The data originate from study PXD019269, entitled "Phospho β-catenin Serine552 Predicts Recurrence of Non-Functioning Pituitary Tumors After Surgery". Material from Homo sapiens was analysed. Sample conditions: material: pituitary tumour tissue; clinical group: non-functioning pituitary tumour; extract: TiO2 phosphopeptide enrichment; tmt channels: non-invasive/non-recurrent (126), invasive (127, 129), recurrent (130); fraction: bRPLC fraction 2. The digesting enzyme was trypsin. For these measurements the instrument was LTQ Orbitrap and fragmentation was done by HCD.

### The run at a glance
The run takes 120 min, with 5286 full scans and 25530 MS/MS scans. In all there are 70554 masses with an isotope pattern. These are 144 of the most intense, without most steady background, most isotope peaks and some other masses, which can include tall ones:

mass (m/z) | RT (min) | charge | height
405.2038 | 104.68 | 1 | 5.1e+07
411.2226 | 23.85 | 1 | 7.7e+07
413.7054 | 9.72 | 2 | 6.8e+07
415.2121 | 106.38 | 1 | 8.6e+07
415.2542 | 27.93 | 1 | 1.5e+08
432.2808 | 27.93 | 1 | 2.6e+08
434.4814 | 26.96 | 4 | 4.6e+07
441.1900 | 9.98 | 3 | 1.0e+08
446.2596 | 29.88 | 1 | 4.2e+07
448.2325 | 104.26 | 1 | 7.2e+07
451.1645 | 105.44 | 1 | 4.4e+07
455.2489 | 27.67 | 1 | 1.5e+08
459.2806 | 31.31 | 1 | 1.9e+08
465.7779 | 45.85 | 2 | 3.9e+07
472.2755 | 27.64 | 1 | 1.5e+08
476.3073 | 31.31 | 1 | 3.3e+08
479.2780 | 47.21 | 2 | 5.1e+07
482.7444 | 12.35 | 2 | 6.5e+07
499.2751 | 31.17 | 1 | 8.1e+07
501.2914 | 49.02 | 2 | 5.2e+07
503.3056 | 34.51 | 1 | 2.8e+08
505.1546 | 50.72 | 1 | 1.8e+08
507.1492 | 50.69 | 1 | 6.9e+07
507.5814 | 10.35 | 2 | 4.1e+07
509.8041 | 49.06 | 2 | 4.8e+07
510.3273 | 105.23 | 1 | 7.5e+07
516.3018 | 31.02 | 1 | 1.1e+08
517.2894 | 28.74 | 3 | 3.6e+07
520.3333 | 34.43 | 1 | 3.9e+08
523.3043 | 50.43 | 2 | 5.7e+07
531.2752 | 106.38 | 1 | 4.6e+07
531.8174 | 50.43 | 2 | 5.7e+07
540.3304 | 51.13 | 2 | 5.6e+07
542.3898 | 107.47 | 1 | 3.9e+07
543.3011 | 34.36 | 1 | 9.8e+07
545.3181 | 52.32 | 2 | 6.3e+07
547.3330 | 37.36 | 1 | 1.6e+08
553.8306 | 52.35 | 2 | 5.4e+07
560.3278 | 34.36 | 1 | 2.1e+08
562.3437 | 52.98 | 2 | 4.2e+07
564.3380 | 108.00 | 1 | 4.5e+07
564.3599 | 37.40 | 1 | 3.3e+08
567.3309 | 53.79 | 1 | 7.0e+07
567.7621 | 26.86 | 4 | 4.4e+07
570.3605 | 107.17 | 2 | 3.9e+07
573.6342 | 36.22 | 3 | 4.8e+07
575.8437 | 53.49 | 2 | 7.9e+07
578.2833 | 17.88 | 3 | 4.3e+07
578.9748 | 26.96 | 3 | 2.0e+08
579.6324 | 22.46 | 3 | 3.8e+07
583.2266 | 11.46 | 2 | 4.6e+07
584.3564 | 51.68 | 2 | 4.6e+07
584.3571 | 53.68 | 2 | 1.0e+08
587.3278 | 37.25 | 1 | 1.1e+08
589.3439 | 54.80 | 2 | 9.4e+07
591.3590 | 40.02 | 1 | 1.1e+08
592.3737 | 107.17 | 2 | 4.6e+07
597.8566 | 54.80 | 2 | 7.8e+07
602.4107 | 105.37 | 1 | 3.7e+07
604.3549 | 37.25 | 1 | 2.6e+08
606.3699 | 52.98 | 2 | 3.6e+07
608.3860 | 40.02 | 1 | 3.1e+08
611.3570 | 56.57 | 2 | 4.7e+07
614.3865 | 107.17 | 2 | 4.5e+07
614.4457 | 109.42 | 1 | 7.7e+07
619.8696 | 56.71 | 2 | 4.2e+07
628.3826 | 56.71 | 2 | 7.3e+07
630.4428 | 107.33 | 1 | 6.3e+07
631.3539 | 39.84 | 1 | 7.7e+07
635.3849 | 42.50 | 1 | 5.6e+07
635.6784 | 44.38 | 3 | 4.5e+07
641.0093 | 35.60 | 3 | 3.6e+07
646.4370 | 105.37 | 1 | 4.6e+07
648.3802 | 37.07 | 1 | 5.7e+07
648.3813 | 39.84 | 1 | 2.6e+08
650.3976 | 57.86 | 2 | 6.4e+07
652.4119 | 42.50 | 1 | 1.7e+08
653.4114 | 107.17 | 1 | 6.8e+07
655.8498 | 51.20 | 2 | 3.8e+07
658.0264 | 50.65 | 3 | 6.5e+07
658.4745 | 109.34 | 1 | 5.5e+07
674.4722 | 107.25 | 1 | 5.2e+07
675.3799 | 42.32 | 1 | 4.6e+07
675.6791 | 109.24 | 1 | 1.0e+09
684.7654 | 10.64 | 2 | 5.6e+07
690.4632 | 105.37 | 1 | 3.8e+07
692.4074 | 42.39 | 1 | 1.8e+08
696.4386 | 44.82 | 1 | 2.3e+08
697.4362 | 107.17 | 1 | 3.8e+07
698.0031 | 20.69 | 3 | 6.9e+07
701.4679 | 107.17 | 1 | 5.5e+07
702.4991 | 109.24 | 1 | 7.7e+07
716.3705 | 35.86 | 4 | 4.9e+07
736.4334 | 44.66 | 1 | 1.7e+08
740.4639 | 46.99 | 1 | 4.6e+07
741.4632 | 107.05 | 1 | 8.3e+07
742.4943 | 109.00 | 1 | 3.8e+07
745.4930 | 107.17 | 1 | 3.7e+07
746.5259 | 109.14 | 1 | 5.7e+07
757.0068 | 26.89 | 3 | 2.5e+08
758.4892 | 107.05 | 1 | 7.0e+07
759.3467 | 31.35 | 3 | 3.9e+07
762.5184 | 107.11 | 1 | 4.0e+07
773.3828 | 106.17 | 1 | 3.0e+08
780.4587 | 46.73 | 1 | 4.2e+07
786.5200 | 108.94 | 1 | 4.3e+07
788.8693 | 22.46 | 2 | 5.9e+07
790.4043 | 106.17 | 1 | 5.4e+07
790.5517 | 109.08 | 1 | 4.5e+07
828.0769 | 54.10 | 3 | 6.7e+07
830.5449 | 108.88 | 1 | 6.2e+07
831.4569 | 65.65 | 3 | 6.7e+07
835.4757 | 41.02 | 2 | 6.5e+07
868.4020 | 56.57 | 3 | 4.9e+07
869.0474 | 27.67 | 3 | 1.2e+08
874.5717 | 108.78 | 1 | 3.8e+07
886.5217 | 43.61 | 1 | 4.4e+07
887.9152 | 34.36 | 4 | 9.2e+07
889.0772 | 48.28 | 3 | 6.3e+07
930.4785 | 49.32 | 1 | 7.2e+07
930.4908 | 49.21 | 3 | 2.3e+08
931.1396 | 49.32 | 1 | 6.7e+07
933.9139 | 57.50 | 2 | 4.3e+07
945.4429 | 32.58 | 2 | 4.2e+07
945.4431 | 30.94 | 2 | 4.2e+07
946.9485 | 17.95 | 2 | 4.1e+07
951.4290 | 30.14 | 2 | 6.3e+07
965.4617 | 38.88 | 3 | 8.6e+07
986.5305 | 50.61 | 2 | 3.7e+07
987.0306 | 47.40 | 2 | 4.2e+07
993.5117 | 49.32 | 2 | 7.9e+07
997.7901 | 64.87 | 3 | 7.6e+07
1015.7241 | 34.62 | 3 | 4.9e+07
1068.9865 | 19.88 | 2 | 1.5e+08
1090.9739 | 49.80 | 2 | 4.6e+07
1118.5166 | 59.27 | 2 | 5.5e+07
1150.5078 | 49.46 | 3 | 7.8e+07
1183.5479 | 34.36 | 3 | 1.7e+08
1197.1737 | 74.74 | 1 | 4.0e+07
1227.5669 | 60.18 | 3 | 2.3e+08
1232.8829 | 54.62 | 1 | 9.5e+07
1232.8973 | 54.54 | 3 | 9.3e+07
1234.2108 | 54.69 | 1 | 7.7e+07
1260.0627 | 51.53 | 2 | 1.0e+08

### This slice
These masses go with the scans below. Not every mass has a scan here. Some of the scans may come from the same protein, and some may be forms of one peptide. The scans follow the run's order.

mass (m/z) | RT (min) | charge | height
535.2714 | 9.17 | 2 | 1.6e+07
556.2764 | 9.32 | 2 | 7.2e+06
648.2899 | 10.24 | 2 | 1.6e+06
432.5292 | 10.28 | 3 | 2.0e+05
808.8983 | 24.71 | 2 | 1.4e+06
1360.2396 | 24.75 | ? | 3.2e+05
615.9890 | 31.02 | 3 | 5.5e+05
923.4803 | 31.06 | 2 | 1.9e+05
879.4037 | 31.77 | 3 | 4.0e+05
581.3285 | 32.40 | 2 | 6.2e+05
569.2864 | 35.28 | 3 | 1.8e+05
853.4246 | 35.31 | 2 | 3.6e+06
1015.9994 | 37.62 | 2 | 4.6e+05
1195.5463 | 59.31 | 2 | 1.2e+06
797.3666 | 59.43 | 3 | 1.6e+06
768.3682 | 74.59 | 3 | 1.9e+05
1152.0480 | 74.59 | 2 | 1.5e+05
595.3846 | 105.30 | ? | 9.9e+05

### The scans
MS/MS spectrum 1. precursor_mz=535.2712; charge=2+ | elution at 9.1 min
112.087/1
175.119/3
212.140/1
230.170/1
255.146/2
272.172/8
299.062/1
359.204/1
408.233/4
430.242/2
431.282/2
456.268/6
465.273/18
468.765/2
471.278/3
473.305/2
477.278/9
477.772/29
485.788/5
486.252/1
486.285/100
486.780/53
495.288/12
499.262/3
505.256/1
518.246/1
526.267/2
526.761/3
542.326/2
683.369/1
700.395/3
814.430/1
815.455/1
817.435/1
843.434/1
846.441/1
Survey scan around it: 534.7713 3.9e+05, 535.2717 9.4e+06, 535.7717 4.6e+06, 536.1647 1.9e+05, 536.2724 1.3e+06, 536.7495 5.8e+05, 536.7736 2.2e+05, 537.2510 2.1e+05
Explained peaks: 175.12: y_1 +R; 272.17: y_2 +P; 359.20: y_3 +S; 430.24: y_4 +A; 473.31: b_2 +[TMT6plex]-SR; 255.15: y_2-NH3; 499.26: y_5-H3PO4; 542.33: b_3-H3PO4; 700.40: b_5-H3PO4; 486.29: parent-H3PO4++; 526.27: parent-H2O++; 526.76: parent-NH3++; 112.09: imm. R-NH3; 230.17: tag ion
Plausible peptides:
* [TMT6plex]-SRS[Phospho]ASPR, 0.95
Protein: Serine/arginine-rich splicing factor 7 (SRSF7, Q16629)

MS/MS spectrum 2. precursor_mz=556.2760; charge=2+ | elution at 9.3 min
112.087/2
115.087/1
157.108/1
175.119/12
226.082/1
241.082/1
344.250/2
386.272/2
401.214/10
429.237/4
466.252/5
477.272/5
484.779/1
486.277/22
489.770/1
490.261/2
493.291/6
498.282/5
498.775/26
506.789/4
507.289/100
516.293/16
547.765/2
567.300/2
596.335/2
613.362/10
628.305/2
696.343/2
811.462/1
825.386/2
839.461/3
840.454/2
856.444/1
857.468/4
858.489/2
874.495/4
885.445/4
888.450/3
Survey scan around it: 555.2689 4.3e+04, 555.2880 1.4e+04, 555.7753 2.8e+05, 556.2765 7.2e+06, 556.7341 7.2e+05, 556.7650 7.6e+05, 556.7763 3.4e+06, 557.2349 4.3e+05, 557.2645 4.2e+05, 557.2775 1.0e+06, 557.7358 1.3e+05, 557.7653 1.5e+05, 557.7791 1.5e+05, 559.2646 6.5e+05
Explained peaks: 175.12: y_1 +R; 401.21: y_3 +PE; 386.27: b_1 +[TMT6plex]-R; 157.11: y_1-H2O; 628.31: y_6-H3PO4; 613.36: b_4-H3PO4; 839.46: b_6-H3PO4; 507.29: parent-H3PO4++; 547.77: parent-NH3++; 112.09: imm. R-NH3
Plausible peptides:
* [TMT6plex]-RSAS[Phospho]PER, 0.75
* [TMT6plex]-RS[Phospho]ASPER, 0.20
Too few site-determining ions to place the modification firmly.
Protein: Serine/arginine-rich splicing factor 7 (SRSF7, Q16629)

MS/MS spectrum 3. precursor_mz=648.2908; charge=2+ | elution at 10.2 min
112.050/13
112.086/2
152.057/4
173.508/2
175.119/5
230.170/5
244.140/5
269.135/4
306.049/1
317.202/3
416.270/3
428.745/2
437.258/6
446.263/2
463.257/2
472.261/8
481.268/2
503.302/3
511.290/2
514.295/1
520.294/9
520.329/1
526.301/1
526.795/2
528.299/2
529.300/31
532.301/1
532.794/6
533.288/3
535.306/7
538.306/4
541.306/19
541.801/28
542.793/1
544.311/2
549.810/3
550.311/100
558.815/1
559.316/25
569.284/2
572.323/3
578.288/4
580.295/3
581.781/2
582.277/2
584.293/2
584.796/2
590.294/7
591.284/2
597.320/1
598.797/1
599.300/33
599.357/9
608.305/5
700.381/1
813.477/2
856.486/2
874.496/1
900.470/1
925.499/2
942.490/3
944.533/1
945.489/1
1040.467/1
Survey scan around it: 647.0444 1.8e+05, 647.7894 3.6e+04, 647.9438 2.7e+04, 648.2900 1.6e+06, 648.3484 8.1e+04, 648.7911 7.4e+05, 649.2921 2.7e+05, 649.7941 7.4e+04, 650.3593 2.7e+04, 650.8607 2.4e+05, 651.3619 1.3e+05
Explained peaks: 175.12: y_1 +R; 317.20: b_1 +[TMT6plex]-S; 416.27: b_2 +V; 503.30: b_3 +S; 244.14: y_2-H3PO4; 528.30: y_4-H3PO4; 572.32: b_4-H3PO4; 700.38: b_5-H3PO4; 856.49: b_6-H3PO4; 428.75: b_6-H3PO4++; 599.30: parent-H3PO4++; 112.09: imm. R-NH3; 230.17: tag ion
Plausible peptides:
* [TMT6plex]-SVSS[Phospho]QRS[Phospho]R, 0.85
* another sequence or form, 0.15
Protein: Bcl-2-associated transcription factor 1 (BCLAF1, Q9NYF8)

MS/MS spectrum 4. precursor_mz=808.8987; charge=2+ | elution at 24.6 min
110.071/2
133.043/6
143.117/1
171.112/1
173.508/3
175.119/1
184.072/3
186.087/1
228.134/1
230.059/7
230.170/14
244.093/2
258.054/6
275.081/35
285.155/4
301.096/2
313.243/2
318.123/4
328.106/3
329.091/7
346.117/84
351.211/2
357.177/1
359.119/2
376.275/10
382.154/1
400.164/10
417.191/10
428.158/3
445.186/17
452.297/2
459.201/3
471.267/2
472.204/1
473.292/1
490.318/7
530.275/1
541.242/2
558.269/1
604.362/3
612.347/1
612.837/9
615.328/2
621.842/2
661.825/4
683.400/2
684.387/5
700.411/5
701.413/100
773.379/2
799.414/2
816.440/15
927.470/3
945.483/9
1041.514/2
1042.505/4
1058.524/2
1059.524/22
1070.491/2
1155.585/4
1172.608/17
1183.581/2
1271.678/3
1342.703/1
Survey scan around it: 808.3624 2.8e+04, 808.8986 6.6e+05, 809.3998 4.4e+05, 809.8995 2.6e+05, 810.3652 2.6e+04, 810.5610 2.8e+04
Explained peaks: 376.28: y_1 +K[TMT6plex]; 490.32: y_2 +N; 604.36: y_3 +N; 701.41: y_4 +P; 816.44: y_5 +D; 945.48: y_6 +E; 1059.52: y_7 +N; 1172.61: y_8 +I; 1271.68: y_9 +V; 1342.70: y_10 +A; 275.08: b_2 +C[Carbamidomethyl]N; 346.12: b_3 +A; 445.19: b_4 +V; 558.27: b_5 +I; 473.29: y_2-NH3; 683.40: y_4-H2O; 684.39: y_4-NH3; 799.41: y_5-NH3; 927.47: y_6-H2O; 1041.51: y_7-H2O; 1042.51: y_7-NH3; 1155.59: y_8-NH3; 258.05: b_2-NH3; 328.11: b_3-H2O; 329.09: b_3-NH3; 428.16: b_4-NH3; 541.24: b_5-NH3; 133.04: a_1; 318.12: a_3; 417.19: a_4; 530.28: a_5; 143.12: internal AV-CO; 171.11: internal AV; 186.09: internal NA; 228.13: internal IN; 244.09: internal NE; 285.16: internal NAV; 357.18: internal INE; 359.12: internal NED; 472.20: internal INED; 230.17: tag ion
Plausible peptides:
* C[Carbamidomethyl]NAVINEDPNNK[TMT6plex], 0.99
Protein: Kinesin-like protein KIF1A (KIF1A, Q12756)

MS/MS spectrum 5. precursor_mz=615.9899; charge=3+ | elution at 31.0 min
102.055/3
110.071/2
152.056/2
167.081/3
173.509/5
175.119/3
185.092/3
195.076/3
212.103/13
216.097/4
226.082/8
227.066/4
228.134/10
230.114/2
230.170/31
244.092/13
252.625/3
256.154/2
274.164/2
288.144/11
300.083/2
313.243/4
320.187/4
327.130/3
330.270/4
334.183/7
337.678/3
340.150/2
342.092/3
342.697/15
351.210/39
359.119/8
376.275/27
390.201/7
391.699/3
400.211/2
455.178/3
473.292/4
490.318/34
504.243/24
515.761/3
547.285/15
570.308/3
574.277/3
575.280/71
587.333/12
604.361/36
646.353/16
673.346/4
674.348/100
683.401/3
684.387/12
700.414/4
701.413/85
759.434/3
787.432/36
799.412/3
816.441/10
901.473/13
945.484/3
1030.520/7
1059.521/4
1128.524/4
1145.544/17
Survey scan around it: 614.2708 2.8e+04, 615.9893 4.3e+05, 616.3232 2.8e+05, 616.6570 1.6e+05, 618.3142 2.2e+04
Against scan 4, the neutral mass is about 229.17 Da heavier. Recurring here: scan 4's y_1, y_2, y_3, y_4, y_5, y_6 and y_7. Shifted by that mass: scan 4's b_2 to 504.24, b_3 to 575.28, b_4 to 674.35, b_5 to 787.43.
Explained peaks: 376.28: y_1 +K[TMT6plex]; 490.32: y_2 +N; 604.36: y_3 +N; 701.41: y_4 +P; 351.21: y_4++; 816.44: y_5 +D; 945.48: y_6 +E; 1059.52: y_7 +N; 390.20: b_1 +[TMT6plex]-C[Carbamidomethyl]; 504.24: b_2 +N; 575.28: b_3 +A; 674.35: b_4 +V; 787.43: b_5 +I; 901.47: b_6 +N; 1030.52: b_7 +E; 1145.54: b_8 +D; 473.29: y_2-NH3; 587.33: y_3-NH3; 683.40: y_4-H2O; 684.39: y_4-NH3; 342.70: y_4-NH3++; 799.41: y_5-NH3; 400.21: y_5-NH3++; 1128.52: b_8-NH3; 547.29: a_3; 646.35: a_4; 759.43: a_5; 212.10: internal PN; 216.10: internal NE-CO; 226.08: internal NE-H2O; 228.13: internal IN; 244.09: internal NE; 327.13: internal DPN; 359.12: internal NED; 102.06: imm. E; 230.17: tag ion
Plausible peptides:
* [TMT6plex]-C[Carbamidomethyl]NAVINEDPNNK[TMT6plex], 0.99
Protein: Kinesin-like protein KIF1A (KIF1A, Q12756)

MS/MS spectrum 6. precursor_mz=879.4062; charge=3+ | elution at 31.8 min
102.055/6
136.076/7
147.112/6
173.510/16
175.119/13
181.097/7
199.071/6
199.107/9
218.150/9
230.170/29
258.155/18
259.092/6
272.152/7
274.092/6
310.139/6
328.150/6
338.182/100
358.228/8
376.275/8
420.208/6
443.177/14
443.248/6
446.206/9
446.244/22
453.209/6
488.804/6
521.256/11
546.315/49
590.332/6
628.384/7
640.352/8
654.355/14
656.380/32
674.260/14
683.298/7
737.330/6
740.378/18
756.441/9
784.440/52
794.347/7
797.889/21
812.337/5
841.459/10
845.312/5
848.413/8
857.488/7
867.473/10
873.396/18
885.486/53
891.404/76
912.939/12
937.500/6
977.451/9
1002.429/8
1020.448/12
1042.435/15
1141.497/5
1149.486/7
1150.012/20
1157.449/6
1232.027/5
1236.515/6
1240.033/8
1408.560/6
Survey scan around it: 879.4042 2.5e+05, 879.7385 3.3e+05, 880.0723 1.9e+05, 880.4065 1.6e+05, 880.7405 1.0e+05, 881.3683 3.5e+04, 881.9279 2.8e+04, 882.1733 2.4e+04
Explained peaks: 175.12: y_1 +R; 338.18: y_2 +Y; 453.21: y_3 +D; 683.30: y_5 +TE; 812.34: y_6 +E; 1042.44: y_8 +TE; 1157.45: y_9 +D; 358.23: b_1 +[TMT6plex]-Q; 488.80: b_4++ +K[TMT6plex]FN; 546.32: b_5++ +D; 654.36: b_7++ +SE; 740.38: b_9++ +GD; 797.89: b_10++ +D; 848.41: b_11++ +T; 912.94: b_12++ +E; 977.45: b_13++ +E; 1150.01: b_16++ +TED; 1141.50: b_16-NH3++; 873.40: parent-H2O+++; 102.06: imm. E; 136.08: imm. Y; 230.17: tag ion
Plausible peptides:
* [TMT6plex]-QK[TMT6plex]FNDSEGDDTEETEDYR, 0.99
Protein: Bcl-2-associated transcription factor 1 (BCLAF1, Q9NYF8)

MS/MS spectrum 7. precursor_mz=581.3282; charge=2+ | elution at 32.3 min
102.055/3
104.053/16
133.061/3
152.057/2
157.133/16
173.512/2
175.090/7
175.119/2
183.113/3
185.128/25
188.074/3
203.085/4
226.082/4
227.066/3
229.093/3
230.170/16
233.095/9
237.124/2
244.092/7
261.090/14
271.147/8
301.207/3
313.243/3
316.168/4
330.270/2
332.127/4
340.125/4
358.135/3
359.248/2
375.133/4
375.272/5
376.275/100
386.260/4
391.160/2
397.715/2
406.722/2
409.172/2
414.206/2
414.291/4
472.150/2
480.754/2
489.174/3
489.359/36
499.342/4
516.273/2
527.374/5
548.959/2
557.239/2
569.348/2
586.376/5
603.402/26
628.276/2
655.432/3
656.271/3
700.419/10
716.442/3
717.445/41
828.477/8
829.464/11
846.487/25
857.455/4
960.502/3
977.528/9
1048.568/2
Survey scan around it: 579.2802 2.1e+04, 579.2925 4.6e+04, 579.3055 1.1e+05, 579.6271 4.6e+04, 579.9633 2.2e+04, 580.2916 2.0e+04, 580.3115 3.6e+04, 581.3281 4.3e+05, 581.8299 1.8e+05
Explained peaks: 376.28: y_1 +K[TMT6plex]; 489.36: y_2 +I; 603.40: y_3 +N; 717.45: y_4 +N; 846.49: y_5 +E; 977.53: y_6 +M; 1048.57: y_7 +A; 185.13: b_2 +LA; 316.17: b_3 +M; 359.25: y_1-NH3; 586.38: y_3-NH3; 700.42: y_4-NH3; 828.48: y_5-H2O; 829.46: y_5-NH3; 960.50: y_6-NH3; 480.75: y_6-NH3++; 516.27: y_7-NH3++; 656.27: b_6-NH3; 157.13: a_2; 175.09: internal AM-CO; 203.09: internal AM; 226.08: internal EN-H2O; 229.09: internal NN; 233.10: internal ME-CO; 244.09: internal EN; 261.09: internal ME; 332.13: internal AME; 340.13: internal ENN-H2O; 358.14: internal ENN; 375.13: internal MEN; 489.17: internal MENN; 102.06: imm. E; 104.05: imm. M; 230.17: tag ion
Plausible peptides:
* LAMENNIK[TMT6plex], 0.99
Protein: Lipoamide acyltransferase component of branched-chain alpha-keto acid dehydrogenase complex, mitochondrial (DBT, P11182)

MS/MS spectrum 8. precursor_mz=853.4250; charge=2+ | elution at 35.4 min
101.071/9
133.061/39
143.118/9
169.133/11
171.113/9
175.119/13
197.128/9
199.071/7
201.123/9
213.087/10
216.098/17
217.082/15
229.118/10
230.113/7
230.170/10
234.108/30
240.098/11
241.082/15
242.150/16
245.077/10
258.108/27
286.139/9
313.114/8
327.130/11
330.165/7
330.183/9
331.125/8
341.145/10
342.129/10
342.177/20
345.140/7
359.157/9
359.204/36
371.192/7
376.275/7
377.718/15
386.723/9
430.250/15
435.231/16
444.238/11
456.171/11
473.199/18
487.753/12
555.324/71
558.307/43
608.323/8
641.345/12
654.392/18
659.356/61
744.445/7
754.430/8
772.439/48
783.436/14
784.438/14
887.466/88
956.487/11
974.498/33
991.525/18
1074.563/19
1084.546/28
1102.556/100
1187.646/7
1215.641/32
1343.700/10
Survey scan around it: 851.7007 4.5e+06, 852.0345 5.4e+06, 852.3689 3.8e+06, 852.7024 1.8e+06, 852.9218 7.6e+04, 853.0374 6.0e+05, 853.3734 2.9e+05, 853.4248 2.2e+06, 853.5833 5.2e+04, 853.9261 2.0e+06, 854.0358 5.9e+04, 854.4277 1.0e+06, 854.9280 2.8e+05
Explained peaks: 133.06: y_1 +N; 234.11: y_2 +T; 430.25: b_2 +[TMT6plex]-EA; 558.31: b_3 +Q; 659.36: b_4 +T; 772.44: b_5 +L; 887.47: b_6 +D; 974.50: b_7 +S; 1102.56: b_8 +Q; 1215.64: b_9 +I; 1343.70: b_10 +Q; 216.10: y_2-H2O; 217.08: y_2-NH3; 345.14: y_3-H2O; 473.20: y_4-H2O; 641.35: b_4-H2O; 754.43: b_5-H2O; 956.49: b_7-H2O; 1084.55: b_8-H2O; 744.45: a_5; 1074.56: a_8; 1187.65: a_9; 201.12: internal LD-CO; 229.12: internal LD; 230.11: internal QT; 240.10: internal QE-H2O; 242.15: internal QI; 258.11: internal QE; 313.11: internal DSQ-H2O; 330.17: internal TLD; 331.13: internal DSQ; 341.15: internal QET-H2O; 359.16: internal QET; 371.19: internal IQE; 101.07: imm. Q; 230.17: tag ion
Plausible peptides:
* [TMT6plex]-EAQTLDSQIQETN, 0.99
Protein: Isoform 5 of Microtubule-associated protein 4 (MAP4, P27816-5)

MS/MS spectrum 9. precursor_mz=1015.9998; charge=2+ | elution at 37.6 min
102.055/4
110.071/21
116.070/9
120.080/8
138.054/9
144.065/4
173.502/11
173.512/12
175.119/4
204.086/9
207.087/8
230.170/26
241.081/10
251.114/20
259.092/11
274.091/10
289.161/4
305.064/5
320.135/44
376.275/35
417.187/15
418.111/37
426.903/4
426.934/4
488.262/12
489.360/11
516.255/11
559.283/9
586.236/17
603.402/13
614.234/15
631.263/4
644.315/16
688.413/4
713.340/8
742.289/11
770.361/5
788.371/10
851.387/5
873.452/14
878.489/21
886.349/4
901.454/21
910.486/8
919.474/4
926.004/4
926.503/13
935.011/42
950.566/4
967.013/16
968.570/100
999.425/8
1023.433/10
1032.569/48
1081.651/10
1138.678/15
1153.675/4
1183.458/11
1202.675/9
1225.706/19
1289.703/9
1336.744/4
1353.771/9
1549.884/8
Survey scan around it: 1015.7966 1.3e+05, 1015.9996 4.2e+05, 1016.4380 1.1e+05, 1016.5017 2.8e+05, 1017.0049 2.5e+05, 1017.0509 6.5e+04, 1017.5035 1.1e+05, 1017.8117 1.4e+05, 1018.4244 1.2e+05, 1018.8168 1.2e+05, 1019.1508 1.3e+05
Explained peaks: 376.28: y_1 +K[TMT6plex]; 489.36: y_2 +L; 603.40: y_3 +N; 878.49: y_5 +M[Oxidation]Q; 1032.57: y_7 +PG; 1202.68: y_9 +GL; 1289.70: y_10 +S; 251.11: b_2 +[Acetyl]-AH; 418.11: b_3 +S[Phospho]; 614.23: b_5 +PV; 742.29: b_6 +Q; 886.35: b_8 +SG; 999.43: b_9 +L; 968.57: y_7-CH4SO; 1081.65: y_8-CH4SO; 1138.68: y_9-CH4SO; 1225.71: y_10-CH4SO; 1353.77: y_11-CH4SO; 1549.88: y_13-CH4SO; 910.49: y_15-H3PO4++; 320.14: b_3-H3PO4; 417.19: b_4-H3PO4; 516.26: b_5-H3PO4; 644.32: b_6-H3PO4; 788.37: b_8-H3PO4; 901.45: b_9-H3PO4; 586.24: a_5; 967.01: parent-H3PO4++; 305.06: internal HS[Phospho]; 110.07: imm. H; 230.17: tag ion
Plausible peptides:
* [Acetyl]-AHS[Phospho]PVQSGLPGM[Oxidation]QNLK[TMT6plex], 0.99
Protein: Isoform A of Serine/threonine-protein kinase 24 (STK24, Q9Y6E0-2)

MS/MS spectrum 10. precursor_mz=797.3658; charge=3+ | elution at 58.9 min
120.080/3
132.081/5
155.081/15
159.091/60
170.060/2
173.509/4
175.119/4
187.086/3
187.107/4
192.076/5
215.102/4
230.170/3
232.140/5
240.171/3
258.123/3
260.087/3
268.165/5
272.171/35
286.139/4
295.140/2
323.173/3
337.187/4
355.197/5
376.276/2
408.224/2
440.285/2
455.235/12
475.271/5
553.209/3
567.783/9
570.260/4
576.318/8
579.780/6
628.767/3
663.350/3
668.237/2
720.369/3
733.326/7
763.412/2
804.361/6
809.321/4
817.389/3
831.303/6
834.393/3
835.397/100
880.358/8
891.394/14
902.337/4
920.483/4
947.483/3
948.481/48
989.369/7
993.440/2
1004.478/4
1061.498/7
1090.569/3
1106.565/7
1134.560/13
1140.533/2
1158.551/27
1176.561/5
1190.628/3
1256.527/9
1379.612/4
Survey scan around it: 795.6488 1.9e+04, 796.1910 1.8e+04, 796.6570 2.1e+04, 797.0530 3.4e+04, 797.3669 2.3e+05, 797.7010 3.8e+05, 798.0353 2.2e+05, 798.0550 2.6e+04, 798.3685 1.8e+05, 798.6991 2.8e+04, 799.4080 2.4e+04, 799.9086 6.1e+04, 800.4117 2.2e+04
Explained peaks: 175.12: y_1 +R; 272.17: y_2 +P; 553.21: y_4 +NS[Phospho]; 668.24: y_5 +D; 831.30: y_6 +Y; 902.34: y_7 +A; 989.37: y_8 +S; 1256.53: y_11 +PGL; 628.77: y_11++; 475.27: b_3 +[TMT6plex]-SSA; 576.32: b_4 +T; 663.35: b_5 +S; 720.37: b_6 +G; 835.40: b_7 +D; 948.48: b_8 +I; 1134.56: b_9 +W; 455.24: y_4-H3PO4; 570.26: y_5-H3PO4; 733.33: y_6-H3PO4; 804.36: y_7-H3PO4; 891.39: y_8-H3PO4; 1004.48: y_9-H3PO4; 1061.50: y_10-H3PO4; 1158.55: y_11-H3PO4; 579.78: y_11-H3PO4++; 817.39: b_7-H2O; 920.48: a_8; 1106.57: a_9; 155.08: internal PG; 260.09: internal SGD; 268.17: internal PGL; 286.14: internal GDI; 355.20: internal PGLS; 159.09: imm. W; 230.17: tag ion
Plausible peptides:
* [TMT6plex]-SSATSGDIWPGLSAYDNS[Phospho]PR, 0.99
Protein: Bcl-2-associated transcription factor 1 (BCLAF1, Q9NYF8)

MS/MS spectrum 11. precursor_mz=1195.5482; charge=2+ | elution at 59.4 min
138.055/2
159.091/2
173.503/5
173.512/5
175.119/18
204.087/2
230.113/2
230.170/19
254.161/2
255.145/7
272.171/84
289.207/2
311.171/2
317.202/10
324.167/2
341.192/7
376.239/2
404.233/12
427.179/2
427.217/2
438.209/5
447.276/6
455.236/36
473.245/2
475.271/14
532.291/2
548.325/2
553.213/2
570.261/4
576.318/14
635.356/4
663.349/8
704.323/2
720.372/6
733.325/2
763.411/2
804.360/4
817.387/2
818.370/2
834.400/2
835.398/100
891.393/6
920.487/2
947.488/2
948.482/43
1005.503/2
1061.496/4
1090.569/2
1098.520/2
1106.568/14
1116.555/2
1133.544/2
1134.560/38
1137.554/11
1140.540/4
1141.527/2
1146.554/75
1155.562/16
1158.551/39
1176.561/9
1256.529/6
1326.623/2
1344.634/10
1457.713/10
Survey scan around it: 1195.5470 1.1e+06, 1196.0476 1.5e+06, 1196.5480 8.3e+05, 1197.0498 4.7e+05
The same neutral mass as scan 10, in a different charge state and at about the same time. Recurring here: that scan's b_6, b_7, b_8, b_9, y_1, y_2, y_4 and y_11.
Explained peaks: 175.12: y_1 +R; 272.17: y_2 +P; 553.21: y_4 +NS[Phospho]; 1256.53: y_11; 317.20: b_1 +[TMT6plex]-S; 404.23: b_2 +S; 475.27: b_3 +A; 576.32: b_4 +T; 663.35: b_5 +S; 720.37: b_6 +G; 835.40: b_7 +D; 948.48: b_8 +I; 1134.56: b_9 +W; 254.16: y_2-H2O; 255.15: y_2-NH3; 341.19: y_3-H3PO4; 455.24: y_4-H3PO4; 570.26: y_5-H3PO4; 733.33: y_6-H3PO4; 804.36: y_7-H3PO4; 891.39: y_8-H3PO4; 1061.50: y_10-H3PO4; 1158.55: y_11-H3PO4; 1344.63: y_12-H3PO4; 1457.71: y_13-H3PO4; 817.39: b_7-H2O; 1116.56: b_9-H2O; 289.21: a_1; 376.24: a_2; 447.28: a_3; 548.33: a_4; 635.36: a_5; 920.49: a_8; 1106.57: a_9; 1146.55: parent-H3PO4++; 159.09: imm. W; 230.17: tag ion
Plausible peptides:
* [TMT6plex]-SSATSGDIWPGLSAYDNS[Phospho]PR, 0.99
Protein: Bcl-2-associated transcription factor 1 (BCLAF1, Q9NYF8)

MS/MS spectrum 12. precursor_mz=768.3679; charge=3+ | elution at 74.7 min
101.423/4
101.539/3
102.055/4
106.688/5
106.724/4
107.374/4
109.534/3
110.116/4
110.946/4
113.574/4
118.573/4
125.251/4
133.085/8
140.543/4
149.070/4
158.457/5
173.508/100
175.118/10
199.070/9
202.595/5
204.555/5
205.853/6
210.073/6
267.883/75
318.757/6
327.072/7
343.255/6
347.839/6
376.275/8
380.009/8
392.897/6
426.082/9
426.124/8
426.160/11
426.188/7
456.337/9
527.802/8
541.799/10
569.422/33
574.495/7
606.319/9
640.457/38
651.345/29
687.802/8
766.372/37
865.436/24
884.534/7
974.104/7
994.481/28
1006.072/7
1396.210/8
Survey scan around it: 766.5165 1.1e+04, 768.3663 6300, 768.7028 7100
Explained peaks: 175.12: y_1 +R; 651.35: y_5; 766.37: y_6 +D; 865.44: y_7 +V; 994.48: y_8 +E; 343.26: b_1 +[TMT6plex]-L; 456.34: b_2 +L; 569.42: b_3 +L; 640.46: b_4 +A; 884.53: b_6 +ED; 102.06: imm. E
Plausible peptides:
* [TMT6plex]-LLLAEDS[Phospho]EEEVDFLSER, 0.99
Protein: Mediator of DNA damage checkpoint protein 1 (MDC1, Q14676)

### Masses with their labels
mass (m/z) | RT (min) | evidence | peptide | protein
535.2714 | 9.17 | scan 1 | [TMT6plex]-SRS[Phospho]ASPR | SRSF7
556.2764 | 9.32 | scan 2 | [TMT6plex]-RSAS[Phospho]PER (site uncertain) | SRSF7
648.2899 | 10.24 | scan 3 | [TMT6plex]-SVSS[Phospho]QRS[Phospho]R | BCLAF1
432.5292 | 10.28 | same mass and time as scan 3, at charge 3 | [TMT6plex]-SVSS[Phospho]QRS[Phospho]R | BCLAF1
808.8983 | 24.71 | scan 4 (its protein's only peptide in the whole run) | C[Carbamidomethyl]NAVINEDPNNK[TMT6plex] | KIF1A (rests on one peptide)
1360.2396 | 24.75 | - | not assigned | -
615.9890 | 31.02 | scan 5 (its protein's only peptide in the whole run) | [TMT6plex]-C[Carbamidomethyl]NAVINEDPNNK[TMT6plex] | KIF1A (rests on one peptide)
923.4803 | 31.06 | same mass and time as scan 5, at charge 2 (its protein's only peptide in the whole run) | [TMT6plex]-C[Carbamidomethyl]NAVINEDPNNK[TMT6plex] | KIF1A (rests on one peptide)
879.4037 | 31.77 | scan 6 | [TMT6plex]-QK[TMT6plex]FNDSEGDDTEETEDYR | BCLAF1
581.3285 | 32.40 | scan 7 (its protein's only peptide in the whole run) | LAMENNIK[TMT6plex] | DBT (rests on one peptide)
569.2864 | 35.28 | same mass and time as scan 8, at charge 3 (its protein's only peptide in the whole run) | [TMT6plex]-EAQTLDSQIQETN | MAP4 (rests on one peptide)
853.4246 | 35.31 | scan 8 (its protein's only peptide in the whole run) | [TMT6plex]-EAQTLDSQIQETN | MAP4 (rests on one peptide)
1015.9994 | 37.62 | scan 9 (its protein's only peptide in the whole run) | [Acetyl]-AHS[Phospho]PVQSGLPGM[Oxidation]QNLK[TMT6plex] | STK24 (rests on one peptide)
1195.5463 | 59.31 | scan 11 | [TMT6plex]-SSATSGDIWPGLSAYDNS[Phospho]PR | BCLAF1
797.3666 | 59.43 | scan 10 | [TMT6plex]-SSATSGDIWPGLSAYDNS[Phospho]PR | BCLAF1
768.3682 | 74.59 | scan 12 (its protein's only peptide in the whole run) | [TMT6plex]-LLLAEDS[Phospho]EEEVDFLSER | MDC1 (rests on one peptide)
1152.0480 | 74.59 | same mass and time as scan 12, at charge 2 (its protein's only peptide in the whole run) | [TMT6plex]-LLLAEDS[Phospho]EEEVDFLSER | MDC1 (rests on one peptide)
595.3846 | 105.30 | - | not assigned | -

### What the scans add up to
- Scans 1 and 2: 2 peptides of Serine/arginine-rich splicing factor 7 (SRSF7, Q16629). These scans cover residues 155-161 and 230-236 of its 238 residues.
- Scans 3, 6, 10 and 11: 3 peptides of Bcl-2-associated transcription factor 1 (BCLAF1, Q9NYF8). These scans cover residues 119-126, 205-224 and 392-409 of its 920 residues.